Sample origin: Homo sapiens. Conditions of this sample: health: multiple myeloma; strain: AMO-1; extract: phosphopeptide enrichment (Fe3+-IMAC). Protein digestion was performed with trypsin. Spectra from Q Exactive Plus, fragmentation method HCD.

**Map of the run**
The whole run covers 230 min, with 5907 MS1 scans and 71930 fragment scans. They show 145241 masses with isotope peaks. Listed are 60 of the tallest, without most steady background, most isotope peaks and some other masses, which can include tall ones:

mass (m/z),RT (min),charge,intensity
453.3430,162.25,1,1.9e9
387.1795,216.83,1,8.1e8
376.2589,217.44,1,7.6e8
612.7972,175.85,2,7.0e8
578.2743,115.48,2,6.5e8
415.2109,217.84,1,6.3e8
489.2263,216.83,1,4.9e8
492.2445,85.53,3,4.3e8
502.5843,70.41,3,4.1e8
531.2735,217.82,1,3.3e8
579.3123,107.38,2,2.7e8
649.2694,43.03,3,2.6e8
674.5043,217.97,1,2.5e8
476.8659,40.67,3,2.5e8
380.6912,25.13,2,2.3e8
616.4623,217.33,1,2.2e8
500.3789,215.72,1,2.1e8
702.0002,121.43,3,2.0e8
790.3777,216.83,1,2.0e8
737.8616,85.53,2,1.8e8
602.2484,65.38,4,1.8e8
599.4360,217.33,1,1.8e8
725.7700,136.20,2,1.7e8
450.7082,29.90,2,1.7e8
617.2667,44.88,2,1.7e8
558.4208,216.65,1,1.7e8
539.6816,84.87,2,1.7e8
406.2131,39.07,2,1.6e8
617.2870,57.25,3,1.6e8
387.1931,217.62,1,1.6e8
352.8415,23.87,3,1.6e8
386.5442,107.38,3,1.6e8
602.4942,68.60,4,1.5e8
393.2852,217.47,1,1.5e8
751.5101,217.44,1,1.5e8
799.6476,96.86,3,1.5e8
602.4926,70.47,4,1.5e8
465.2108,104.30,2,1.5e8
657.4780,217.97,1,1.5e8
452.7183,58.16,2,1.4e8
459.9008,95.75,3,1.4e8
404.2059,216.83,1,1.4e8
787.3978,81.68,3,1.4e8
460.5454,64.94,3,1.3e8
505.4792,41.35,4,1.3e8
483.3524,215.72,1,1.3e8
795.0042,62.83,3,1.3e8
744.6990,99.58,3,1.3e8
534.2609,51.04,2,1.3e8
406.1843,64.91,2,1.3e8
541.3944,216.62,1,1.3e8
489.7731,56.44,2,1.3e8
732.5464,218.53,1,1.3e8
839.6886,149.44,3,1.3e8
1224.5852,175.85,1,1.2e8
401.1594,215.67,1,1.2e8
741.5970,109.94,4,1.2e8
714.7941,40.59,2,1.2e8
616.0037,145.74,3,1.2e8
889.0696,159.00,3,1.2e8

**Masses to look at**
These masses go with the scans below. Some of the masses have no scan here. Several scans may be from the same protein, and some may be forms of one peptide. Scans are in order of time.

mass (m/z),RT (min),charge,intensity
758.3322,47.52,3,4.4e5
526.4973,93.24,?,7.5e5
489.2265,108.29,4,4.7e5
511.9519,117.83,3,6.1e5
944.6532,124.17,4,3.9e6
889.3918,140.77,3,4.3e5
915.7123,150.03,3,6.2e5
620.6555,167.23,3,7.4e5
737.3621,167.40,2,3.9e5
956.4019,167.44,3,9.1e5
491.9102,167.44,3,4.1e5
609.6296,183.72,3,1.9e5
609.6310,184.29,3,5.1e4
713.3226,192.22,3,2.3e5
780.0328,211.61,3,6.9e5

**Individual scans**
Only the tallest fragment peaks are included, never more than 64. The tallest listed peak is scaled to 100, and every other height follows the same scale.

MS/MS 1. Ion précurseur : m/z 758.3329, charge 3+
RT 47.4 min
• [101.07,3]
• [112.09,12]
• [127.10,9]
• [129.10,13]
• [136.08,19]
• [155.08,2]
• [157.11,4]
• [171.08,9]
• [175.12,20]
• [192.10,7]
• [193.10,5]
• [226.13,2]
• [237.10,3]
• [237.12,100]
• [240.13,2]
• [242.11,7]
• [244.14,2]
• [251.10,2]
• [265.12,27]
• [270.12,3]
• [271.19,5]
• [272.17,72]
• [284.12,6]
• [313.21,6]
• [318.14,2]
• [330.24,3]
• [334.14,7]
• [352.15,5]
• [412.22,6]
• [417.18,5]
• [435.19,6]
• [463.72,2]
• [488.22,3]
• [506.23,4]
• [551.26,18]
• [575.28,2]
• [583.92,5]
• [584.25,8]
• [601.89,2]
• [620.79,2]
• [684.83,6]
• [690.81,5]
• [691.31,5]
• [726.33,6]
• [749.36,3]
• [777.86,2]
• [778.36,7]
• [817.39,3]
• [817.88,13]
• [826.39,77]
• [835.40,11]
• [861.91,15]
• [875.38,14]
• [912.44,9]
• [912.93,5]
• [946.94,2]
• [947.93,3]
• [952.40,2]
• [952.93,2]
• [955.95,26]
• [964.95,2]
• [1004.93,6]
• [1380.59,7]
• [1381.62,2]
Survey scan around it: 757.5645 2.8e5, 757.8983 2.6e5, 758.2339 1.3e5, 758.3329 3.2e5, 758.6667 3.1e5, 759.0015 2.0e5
Identified fragments: y1 175.12, y2 272.17, y15 2+ 875.38, y18 2+ 1004.93, b2 265.12, b3 352.15, y1-H2O 157.11, y5-H2O 691.31, y11-H3PO4 2+ 620.79, y12-H3PO4 2+ 684.83, y13-H3PO4 2+ 749.36, y14-H3PO4 2+ 777.86, y15-H3PO4 2+ 826.39, y16-H3PO4 2+ 861.91, y17-H3PO4 2+ 912.44, y18-H3PO4 2+ 955.95, b3-H2O 334.14, b4-H2O 435.19, b5-H2O 506.23, a2 237.12, int PG 155.08, int YS 251.10, int PGE 284.12, int PGEK 412.22, imm. Q 101.07, imm. R-NH3 112.09, imm. Y 136.08
Leading candidate: TYSTAPGEKQGEEEGRNS[+79.9663]PR (99%)

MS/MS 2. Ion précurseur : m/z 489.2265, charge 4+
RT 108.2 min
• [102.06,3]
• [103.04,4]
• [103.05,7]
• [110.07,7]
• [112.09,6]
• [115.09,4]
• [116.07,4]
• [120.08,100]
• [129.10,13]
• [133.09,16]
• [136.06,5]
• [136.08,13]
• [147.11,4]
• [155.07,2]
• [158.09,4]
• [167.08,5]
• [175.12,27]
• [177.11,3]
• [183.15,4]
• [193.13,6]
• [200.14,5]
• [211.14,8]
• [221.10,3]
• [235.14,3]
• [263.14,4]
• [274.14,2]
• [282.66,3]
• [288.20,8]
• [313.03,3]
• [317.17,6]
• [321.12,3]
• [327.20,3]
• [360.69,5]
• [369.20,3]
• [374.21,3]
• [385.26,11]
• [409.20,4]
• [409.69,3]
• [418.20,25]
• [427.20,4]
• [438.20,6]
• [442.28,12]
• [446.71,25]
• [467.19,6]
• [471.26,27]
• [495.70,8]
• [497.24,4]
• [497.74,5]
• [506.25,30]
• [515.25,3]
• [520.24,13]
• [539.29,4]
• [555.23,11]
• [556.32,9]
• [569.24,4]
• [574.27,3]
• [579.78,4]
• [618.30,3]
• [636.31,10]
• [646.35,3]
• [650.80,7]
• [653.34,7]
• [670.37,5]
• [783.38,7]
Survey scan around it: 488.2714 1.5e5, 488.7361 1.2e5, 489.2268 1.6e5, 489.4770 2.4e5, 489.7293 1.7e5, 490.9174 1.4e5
Identified fragments: y1 175.12, y2 288.20, y3 385.26, y3 2+ 193.13, y4 442.28, y5 556.32, y6 670.37, b4 2+ 282.66, b7 2+ 467.19, b8 2+ 495.70, b9 2+ 569.24, y1-NH3 158.09, y5-NH3 539.29, y6-NH3 653.34, b4-NH3 2+ 274.14, b5-H3PO4 2+ 317.17, b6-H3PO4 2+ 360.69, b7-H3PO4 2+ 418.20, b8-H3PO4 2+ 446.71, b9-H3PO4 2+ 520.24, b11-H3PO4 2+ 650.80, int PL-CO 183.15, int PL 211.14, imm. H 110.07, imm. R-NH3 112.09, imm. F 120.08
Leading candidate: RRHNS[+79.9663]SDGFFNNGPLR (85%); else RRHNSS[+79.9663]DGFFNNGPLR (15%)

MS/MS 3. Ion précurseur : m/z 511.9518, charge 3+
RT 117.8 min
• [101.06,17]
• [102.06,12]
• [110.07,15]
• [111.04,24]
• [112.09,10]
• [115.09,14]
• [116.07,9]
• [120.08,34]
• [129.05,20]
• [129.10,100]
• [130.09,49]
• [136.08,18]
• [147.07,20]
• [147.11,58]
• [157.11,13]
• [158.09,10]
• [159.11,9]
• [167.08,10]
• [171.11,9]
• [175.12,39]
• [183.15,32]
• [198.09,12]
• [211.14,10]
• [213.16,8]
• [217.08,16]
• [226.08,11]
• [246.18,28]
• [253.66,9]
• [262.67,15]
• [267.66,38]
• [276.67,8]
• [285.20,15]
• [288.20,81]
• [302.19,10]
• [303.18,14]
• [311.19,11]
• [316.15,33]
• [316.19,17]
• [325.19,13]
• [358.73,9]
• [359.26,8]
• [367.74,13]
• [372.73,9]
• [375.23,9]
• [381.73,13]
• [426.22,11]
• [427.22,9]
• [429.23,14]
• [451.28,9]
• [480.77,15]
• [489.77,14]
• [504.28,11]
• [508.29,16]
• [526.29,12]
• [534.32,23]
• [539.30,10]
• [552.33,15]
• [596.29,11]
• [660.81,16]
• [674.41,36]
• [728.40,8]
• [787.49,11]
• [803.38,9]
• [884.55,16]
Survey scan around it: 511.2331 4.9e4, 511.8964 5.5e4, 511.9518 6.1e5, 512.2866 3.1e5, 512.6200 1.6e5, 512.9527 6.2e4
Identified fragments: y1 147.11, y2 246.18, y3 359.26, y6 674.41, y7 787.49, y8 884.55, b2 285.20, y1-H2O 129.10, y1-NH3 130.09, b4-H2O 451.28, b5-H3PO4 552.33, b5-H3PO4 2+ 276.67, b6-H3PO4 2+ 325.19, b7-H3PO4 2+ 381.73, b9-H3PO4 2+ 489.77, b10-H3PO4 2+ 539.30, int SEV 316.15, int PLSE 427.22, int LSEV 429.23, int PLSEV 526.29, imm. E 102.06, imm. R-NH3 112.09
Leading candidate: RKPST[+79.9663]PLSEVIVK (55%); else RKPS[+79.9663]TPLSEVIVK (40%)

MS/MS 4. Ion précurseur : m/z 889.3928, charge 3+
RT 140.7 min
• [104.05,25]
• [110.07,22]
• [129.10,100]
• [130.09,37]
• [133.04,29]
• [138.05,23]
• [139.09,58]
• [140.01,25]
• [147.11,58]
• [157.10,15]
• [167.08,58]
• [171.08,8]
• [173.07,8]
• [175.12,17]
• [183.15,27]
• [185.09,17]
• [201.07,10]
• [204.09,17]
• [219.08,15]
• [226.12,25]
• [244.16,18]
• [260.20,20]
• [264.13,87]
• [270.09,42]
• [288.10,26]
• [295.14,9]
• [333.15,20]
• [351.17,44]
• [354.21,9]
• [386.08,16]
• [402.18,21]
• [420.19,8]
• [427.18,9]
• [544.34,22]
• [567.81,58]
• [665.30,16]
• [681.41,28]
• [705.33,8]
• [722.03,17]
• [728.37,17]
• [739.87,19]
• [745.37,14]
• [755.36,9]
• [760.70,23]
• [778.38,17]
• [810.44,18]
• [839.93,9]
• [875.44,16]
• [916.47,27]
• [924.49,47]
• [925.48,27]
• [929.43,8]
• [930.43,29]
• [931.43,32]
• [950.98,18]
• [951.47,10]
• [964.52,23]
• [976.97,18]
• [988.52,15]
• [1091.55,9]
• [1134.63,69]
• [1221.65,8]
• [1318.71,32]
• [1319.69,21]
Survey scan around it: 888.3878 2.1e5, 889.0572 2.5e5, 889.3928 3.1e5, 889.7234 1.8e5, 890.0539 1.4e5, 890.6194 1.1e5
Identified fragments: y1 147.11, y2 260.20, y5 544.34, y6 681.41, y7 810.44, y8 924.49, y10 1134.63, y10 2+ 567.81, y11 1221.65, y12 1318.71, y13 2+ 739.87, y16 2+ 916.47, y20 3+ 760.70, b2 219.08, b3 386.08, y1-H2O 129.10, y1-NH3 130.09, y17-H3PO4 2+ 950.98, y20-H3PO4 2+ 1091.55, b2-H2O 201.07, b3-H3PO4 288.10, int PQK 354.21, int PINEHN 705.33, imm. M 104.05, imm. H 110.07, imm. C(cam) 133.04
Leading candidate: MSS[+79.9663]PPSS[+79.9663]PQKC[+57.0215]PSPINEHNGLIK picked at isotope +1 (90%)

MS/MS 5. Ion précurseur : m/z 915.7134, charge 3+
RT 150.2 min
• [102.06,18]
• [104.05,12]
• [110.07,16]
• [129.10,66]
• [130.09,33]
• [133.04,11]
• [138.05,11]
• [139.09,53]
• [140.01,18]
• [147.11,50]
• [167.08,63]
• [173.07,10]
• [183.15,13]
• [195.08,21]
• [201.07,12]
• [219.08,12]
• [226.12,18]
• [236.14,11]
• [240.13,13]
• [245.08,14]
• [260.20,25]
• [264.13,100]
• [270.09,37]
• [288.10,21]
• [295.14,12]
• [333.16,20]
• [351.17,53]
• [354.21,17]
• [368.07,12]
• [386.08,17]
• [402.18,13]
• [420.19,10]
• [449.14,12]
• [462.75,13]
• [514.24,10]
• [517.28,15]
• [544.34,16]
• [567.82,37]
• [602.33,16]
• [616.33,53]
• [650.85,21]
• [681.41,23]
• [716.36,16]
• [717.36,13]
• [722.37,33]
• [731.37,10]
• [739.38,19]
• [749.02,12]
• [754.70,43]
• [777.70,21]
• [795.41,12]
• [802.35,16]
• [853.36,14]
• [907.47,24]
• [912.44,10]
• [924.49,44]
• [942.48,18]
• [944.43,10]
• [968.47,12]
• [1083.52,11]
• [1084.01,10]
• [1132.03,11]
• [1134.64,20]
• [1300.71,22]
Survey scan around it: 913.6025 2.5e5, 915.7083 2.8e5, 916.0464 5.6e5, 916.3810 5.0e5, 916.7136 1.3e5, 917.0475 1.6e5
Identified fragments: y1 147.11, y2 260.20, y5 544.34, y6 681.41, y8 924.49, y8 2+ 462.75, y10 2+ 567.82, b2 219.08, b3 386.08, y1-H2O 129.10, y1-NH3 130.09, y8-NH3 907.47, y11-H3PO4 2+ 602.33, y12-H3PO4 1300.71, y12-H3PO4 2+ 650.85, b2-H2O 201.07, b3-H3PO4 288.10, b3-H2O 368.07, int PQK 354.21, int SS[+79.9663]PP 449.14, int PQKC[+57.0215] 514.24, imm. E 102.06, imm. M 104.05, imm. H 110.07, imm. C(cam) 133.04
Leading candidate: MSS[+79.9663]PPSS[+79.9663]PQKC[+57.0215]PS[+79.9663]PINEHNGLIK (65%); else MSS[+79.9663]PPS[+79.9663]SPQKC[+57.0215]PS[+79.9663]PINEHNGLIK (20%)

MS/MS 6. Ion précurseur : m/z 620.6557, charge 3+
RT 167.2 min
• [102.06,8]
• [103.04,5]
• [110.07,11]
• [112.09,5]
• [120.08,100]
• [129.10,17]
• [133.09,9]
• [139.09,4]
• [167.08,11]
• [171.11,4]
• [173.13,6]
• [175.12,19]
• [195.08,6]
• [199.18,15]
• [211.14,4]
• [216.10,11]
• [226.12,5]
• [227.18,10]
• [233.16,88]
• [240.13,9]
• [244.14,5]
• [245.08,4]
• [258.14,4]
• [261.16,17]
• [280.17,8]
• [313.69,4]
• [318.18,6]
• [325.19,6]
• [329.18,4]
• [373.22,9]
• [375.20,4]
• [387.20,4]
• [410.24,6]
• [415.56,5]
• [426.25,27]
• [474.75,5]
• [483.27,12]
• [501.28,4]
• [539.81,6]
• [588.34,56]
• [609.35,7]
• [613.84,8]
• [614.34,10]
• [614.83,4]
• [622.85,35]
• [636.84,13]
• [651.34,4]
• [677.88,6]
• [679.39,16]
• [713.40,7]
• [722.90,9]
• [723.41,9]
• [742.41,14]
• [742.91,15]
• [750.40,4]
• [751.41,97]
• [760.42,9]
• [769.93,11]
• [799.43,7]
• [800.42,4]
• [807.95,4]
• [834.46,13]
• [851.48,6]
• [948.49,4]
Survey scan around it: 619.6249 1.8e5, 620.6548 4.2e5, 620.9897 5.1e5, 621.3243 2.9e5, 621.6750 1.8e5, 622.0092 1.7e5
Identified fragments: y1 175.12, y3 373.22, y5 2+ 313.69, y7 851.48, y7 2+ 426.25, y8 2+ 483.27, y9 2+ 539.81, y10 2+ 588.34, b2 261.16, b3 318.18, y5-NH3 609.35, y7-NH3 834.46, y8-NH3 948.49, y8-NH3 2+ 474.75, y11-H3PO4 2+ 622.85, y12-H3PO4 2+ 679.39, y13-H3PO4 2+ 722.90, y14-H3PO4 2+ 751.41, y15-H3PO4 2+ 807.95, b4-H2O 387.20, a2 233.16, int IG 171.11, int PL 211.14, int PQ 226.12, int IGS-H2O 240.13, int IGS 258.14, int PLN 325.19, imm. R-NH3 112.09, imm. F 120.08, y13-H3PO4 2+ M+1 723.41
Leading candidate: FIGSIS[+79.9663]PLNPQPRPTR (99%)

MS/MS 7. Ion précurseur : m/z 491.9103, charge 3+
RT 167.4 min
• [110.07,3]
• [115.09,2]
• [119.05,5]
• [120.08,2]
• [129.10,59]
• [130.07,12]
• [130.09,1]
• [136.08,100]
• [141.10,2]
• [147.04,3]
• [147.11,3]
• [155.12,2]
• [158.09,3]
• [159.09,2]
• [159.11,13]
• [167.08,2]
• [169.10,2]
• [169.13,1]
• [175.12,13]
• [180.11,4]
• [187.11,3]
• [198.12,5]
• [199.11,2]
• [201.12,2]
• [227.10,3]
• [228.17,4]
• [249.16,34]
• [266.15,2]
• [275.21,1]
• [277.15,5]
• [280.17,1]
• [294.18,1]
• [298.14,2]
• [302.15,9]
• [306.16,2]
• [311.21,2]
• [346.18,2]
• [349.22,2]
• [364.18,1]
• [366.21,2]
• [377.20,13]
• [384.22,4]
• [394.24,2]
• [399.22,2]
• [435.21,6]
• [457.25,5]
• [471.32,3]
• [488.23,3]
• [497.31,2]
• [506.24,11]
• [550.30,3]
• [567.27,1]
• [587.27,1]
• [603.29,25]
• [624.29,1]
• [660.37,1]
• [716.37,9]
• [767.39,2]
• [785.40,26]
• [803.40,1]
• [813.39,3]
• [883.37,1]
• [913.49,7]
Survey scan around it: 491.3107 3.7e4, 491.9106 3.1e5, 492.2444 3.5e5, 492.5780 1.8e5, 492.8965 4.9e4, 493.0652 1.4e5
Identified fragments: y1 175.12, y2 306.16, y3 377.20, y4 506.24, y5 603.29, y5 2+ 302.15, y6 716.37, y7 883.37, b2 277.15, b3 364.18, y1-NH3 158.09, y4-H2O 488.23, y7-H3PO4 785.40, y8-H3PO4 913.49, y8-H3PO4 2+ 457.25, y10-H3PO4 2+ 550.30, b3-H2O 346.18, b6-H3PO4 660.37, a2 249.16, int SV-CO 159.11, int SV-H2O 169.10, int SV 187.11, int PE-CO 199.11, int LS 201.12, int PE 227.10, int VK 228.17, int PEA 298.14, imm. Y 136.08
Leading candidate: YLSVKS[+79.9663]LPEAMR (99%)

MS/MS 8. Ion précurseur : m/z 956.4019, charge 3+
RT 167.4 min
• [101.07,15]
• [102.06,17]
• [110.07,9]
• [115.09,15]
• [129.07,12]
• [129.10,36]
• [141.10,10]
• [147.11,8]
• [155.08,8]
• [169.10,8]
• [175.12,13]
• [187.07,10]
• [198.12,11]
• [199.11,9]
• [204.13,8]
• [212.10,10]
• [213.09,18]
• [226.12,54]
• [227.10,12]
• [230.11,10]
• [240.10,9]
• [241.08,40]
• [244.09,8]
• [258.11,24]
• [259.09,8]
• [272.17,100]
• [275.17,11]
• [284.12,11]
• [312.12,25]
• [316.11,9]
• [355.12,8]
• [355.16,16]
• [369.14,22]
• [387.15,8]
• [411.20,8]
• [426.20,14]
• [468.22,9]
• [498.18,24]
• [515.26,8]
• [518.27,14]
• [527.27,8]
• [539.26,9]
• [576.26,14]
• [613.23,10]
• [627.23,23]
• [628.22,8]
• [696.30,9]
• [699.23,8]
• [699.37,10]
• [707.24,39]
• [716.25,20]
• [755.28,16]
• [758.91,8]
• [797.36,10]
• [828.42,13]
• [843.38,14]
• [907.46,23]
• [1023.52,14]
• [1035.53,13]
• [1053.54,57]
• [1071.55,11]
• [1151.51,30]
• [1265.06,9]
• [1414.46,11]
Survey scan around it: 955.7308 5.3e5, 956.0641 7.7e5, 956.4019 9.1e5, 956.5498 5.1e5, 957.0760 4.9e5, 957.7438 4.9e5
Identified fragments: y1 175.12, y2 272.17, y5 613.23, y7 797.36, y10 1151.51, y10 2+ 576.26, b2 258.11, b12 2+ 716.25, y5-H3PO4 515.26, y8-H3PO4 828.42, y10-H3PO4 1053.54, y10-H3PO4 2+ 527.27, b2-H2O 240.10, b2-NH3 241.08, b3-NH3 355.12, b12-NH3 1414.46, b12-H2O 2+ 707.24, a1 101.07, a2 230.11, int PQ-CO 198.12, int PQ 226.12, int EN 244.09, int PQE 355.16, int PQEA 426.20, imm. E 102.06, imm. H 110.07
Leading candidate: QENSNAC[+57.0215]HEMDDIAVPQEALSSS[+79.9663]PR picked at isotope +2 (65%); else QENSNAC[+57.0215]HEMDDIAVPQEALS[+79.9663]SSPR picked at isotope +2 (20%); else QENSNAC[+57.0215]HEMDDIAVPQEALSS[+79.9663]SPR picked at isotope +2 (5%)

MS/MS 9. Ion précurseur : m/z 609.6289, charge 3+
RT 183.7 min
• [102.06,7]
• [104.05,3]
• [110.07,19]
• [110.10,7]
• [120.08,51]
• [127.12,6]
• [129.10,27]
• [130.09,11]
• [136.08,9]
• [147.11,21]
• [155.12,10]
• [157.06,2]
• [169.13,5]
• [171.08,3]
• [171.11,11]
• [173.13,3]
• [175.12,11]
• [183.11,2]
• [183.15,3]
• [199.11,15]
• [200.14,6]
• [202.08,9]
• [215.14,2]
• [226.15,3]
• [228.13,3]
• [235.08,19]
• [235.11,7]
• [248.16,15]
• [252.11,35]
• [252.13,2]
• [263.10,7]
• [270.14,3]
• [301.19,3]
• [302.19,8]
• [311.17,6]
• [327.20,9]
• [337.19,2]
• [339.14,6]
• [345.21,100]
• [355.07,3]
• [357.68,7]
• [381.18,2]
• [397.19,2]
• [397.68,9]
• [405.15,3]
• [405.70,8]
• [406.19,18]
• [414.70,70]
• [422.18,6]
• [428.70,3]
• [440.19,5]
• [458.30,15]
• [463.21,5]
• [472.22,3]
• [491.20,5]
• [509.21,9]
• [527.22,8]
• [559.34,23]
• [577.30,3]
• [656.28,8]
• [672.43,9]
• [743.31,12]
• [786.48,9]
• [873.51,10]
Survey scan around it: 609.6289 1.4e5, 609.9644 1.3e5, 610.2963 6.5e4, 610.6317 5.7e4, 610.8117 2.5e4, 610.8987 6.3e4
Identified fragments: y1 147.11, y2 248.16, y3 345.21, y4 458.30, y5 559.34, y6 672.43, y7 786.48, y8 873.51, y10 2+ 577.30, b2 252.11, b3 339.14, b4 440.19, b5 527.22, y1-H2O 129.10, y1-NH3 130.09, y3-H2O 327.20, b2-NH3 235.08, b4-H2O 422.18, b5-H2O 509.21, b6-H2O 656.28, b7-H3PO4 743.31, b8-H3PO4 2+ 428.70, b9-H3PO4 2+ 472.22, int PT-CO 171.11, int PT 199.11, int NL-CO 200.14, int SN 202.08, int LT 215.14, int NL 228.13, int SF 235.11, imm. H 110.07, imm. F 120.08
Leading candidate: NHSTSFS[+79.9663]LSNLTLPTK (90%); else NHSTS[+79.9663]FSLSNLTLPTK (5%)

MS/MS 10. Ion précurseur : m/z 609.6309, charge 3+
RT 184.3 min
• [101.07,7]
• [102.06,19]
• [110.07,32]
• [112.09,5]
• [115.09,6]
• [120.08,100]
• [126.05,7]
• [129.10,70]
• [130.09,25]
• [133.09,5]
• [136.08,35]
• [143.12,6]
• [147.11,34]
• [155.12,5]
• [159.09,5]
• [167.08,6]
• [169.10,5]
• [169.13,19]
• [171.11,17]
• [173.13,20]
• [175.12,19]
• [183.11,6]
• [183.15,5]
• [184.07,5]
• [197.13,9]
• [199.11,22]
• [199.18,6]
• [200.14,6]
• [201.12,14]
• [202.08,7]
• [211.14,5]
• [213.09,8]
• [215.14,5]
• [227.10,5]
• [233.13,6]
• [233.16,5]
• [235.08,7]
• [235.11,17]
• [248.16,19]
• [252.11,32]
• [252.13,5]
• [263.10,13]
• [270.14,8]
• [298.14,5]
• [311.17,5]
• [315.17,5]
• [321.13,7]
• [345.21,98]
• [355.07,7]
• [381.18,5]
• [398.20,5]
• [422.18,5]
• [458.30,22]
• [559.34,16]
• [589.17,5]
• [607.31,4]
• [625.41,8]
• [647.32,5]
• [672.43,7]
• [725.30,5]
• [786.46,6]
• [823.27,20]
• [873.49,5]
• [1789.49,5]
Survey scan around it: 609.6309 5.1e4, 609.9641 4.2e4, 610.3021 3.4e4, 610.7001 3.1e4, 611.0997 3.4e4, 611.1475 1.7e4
Same precursor as scan 9. A modification may sit on another residue here, which would move the fragments between the two sites. The peaks in common include that scan's b2, y1, y2, y3, y4, y5, y6 and y7.
Identified fragments: y1 147.11, y2 248.16, y3 345.21, y4 458.30, y5 559.34, y6 672.43, y7 786.46, b2 252.11, y1-H2O 129.10, y1-NH3 130.09, b2-NH3 235.08, b3-H3PO4 321.13, b4-H3PO4 422.18, b5-H2O 589.17, b7-H2O 823.27, int PT-CO 171.11, int SL-CO 173.13, int SL-H2O 183.11, int LP-CO 183.15, int SN-H2O 184.07, int LT-H2O 197.13, int PT 199.11, int SL 201.12, int SN 202.08, int LP 211.14, int LT 215.14, int SF 235.11, imm. H 110.07, imm. F 120.08
Leading candidate: NHS[+79.9663]TSFSLSNLTLPTK (80%); else NHSTS[+79.9663]FSLSNLTLPTK (10%); else NHST[+79.9663]SFSLSNLTLPTK (5%)

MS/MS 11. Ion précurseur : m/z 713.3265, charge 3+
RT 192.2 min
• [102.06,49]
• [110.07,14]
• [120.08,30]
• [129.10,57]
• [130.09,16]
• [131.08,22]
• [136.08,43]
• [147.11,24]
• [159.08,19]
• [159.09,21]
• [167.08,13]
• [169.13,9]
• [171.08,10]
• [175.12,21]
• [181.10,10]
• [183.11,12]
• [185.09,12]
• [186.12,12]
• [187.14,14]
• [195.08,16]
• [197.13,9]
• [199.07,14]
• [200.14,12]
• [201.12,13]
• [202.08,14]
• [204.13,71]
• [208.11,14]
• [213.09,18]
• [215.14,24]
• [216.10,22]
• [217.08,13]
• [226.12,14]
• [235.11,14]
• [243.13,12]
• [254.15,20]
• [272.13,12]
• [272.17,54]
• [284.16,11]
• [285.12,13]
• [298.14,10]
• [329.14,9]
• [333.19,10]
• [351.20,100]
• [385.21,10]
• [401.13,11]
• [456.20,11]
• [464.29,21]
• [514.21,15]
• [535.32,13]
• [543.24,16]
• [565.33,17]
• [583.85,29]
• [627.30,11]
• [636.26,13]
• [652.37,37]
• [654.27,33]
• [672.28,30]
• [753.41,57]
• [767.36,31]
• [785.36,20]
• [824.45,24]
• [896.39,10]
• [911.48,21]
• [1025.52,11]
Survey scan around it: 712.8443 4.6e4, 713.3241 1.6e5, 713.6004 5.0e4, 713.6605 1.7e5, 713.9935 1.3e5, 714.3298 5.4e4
Identified fragments: y1 147.11, y2 204.13, y3 351.20, y4 464.29, y5 565.33, y6 652.37, y7 753.41, y8 824.45, y9 911.48, y10 1025.52, b2 159.08, y1-H2O 129.10, y1-NH3 130.09, y2-H2O 186.12, y3-H2O 333.19, b3-H2O 254.15, b6-H3PO4 543.24, b7-H3PO4 672.28, b8-H3PO4 785.36, a2 131.08, int LS-H2O 183.11, int TL-CO 187.14, int TL-H2O 197.13, int LS 201.12, int NS 202.08, int TL 215.14, int TN 216.10, int EI 243.13, imm. E 102.06, imm. F 120.08
Leading candidate: GTLSDS[+79.9663]EIETNSATSTIFGK (45%); else GTLS[+79.9663]DSEIETNSATSTIFGK (40%); else GTLSDSEIET[+79.9663]NSATSTIFGK (5%)

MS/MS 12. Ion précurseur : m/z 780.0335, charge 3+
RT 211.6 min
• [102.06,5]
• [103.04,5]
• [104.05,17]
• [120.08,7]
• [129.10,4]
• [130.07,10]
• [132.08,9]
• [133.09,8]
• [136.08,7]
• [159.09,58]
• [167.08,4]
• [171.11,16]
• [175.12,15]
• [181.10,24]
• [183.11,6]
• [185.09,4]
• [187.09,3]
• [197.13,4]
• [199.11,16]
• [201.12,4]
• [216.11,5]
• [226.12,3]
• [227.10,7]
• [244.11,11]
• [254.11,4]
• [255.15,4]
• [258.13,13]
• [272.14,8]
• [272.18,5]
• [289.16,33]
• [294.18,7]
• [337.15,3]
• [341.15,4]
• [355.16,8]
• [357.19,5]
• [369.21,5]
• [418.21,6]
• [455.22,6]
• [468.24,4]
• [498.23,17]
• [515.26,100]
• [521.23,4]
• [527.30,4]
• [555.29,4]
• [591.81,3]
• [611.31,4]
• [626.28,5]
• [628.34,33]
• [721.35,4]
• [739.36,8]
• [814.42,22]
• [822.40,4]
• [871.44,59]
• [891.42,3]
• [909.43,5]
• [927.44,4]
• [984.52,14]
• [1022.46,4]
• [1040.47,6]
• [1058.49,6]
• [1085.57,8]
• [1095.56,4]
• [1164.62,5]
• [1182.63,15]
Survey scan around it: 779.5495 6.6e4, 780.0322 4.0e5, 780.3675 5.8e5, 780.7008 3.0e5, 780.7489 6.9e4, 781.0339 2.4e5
Identified fragments: y1 175.12, y2 289.16, y3 418.21, y4 515.26, y4 2+ 258.13, y5 628.34, y6 814.42, y7 871.44, y8 984.52, y9 1085.57, y10 1182.63, y10 2+ 591.81, y2-NH3 272.14, y4-NH3 498.23, y5-NH3 611.31, y10-H2O 1164.62, b4-H3PO4 355.16, b7-H3PO4 626.28, b8-H3PO4 739.36, b10-H3PO4 927.44, b11-H3PO4 1058.49, int PS-H2O 167.08, int LG 171.11, int PT-H2O 181.10, int SL-H2O 183.11, int PS 185.09, int PT 199.11, int SL 201.12, int GW-CO 216.11, int PE 227.10, int GW 244.11, int PEN 341.15, int PTLG 369.21, int PTLGW 555.29, imm. E 102.06, imm. M 104.05, imm. W 159.09
Leading candidate: GDLS[+79.9663]PSSLTSMPTLGWLPENR (45%); else GDLSPSSLTS[+79.9663]MPTLGWLPENR (20%); else GDLSPSS[+79.9663]LTSMPTLGWLPENR (15%); else GDLSPSSLT[+79.9663]SMPTLGWLPENR (10%)

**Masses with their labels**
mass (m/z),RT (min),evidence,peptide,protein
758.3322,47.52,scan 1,TYSTAPGEKQGEEEGRNS[+79.9663]PR,SP140
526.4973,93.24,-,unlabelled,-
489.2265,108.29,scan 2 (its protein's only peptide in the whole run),RRHNS[+79.9663]SDGFFNNGPLR (site uncertain),GPBP1L1 (rests on one peptide)
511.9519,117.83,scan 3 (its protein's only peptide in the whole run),RKPST[+79.9663]PLSEVIVK (site uncertain),TOPBP1 (rests on one peptide)
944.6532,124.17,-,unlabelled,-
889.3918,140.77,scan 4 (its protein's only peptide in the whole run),MSS[+79.9663]PPSS[+79.9663]PQKC[+57.0215]PSPINEHNGLIK picked at isotope +1,FNDC3A (rests on one peptide)
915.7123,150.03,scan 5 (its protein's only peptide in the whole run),MSS[+79.9663]PPSS[+79.9663]PQKC[+57.0215]PS[+79.9663]PINEHNGLIK (site uncertain),FNDC3A (rests on one peptide)
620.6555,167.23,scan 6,FIGSIS[+79.9663]PLNPQPRPTR,AKNA
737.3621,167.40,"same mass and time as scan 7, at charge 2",YLSVKS[+79.9663]LPEAMR,AKNA
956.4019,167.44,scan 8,QENSNAC[+57.0215]HEMDDIAVPQEALSSS[+79.9663]PR picked at isotope +2 (site uncertain),SP140
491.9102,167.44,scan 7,YLSVKS[+79.9663]LPEAMR,AKNA
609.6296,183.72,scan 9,NHSTSFS[+79.9663]LSNLTLPTK (site uncertain),MADD
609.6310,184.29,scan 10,NHS[+79.9663]TSFSLSNLTLPTK (site uncertain),MADD
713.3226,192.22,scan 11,GTLSDS[+79.9663]EIETNSATSTIFGK (site uncertain),MADD
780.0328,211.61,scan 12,GDLS[+79.9663]PSSLTSMPTLGWLPENR (site uncertain),AKNA

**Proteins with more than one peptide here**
- Scans 1 and 8: 2 peptides of Nuclear body protein SP140 (SP140, Q13342). These scans cover residues 163-187 and 260-279 of its 867 residues.
- Scans 6, 7 and 12: 3 peptides of Microtubule organization protein AKNA (AKNA, Q7Z591). These scans cover residues 311-326, 531-551 and 765-776 of its 1439 residues.
- Scans 9, 10 and 11: 2 peptides of MAP kinase-activating death domain protein (MADD, Q8WXG6). These scans cover residues 856-871 and 1236-1255 of its 1647 residues.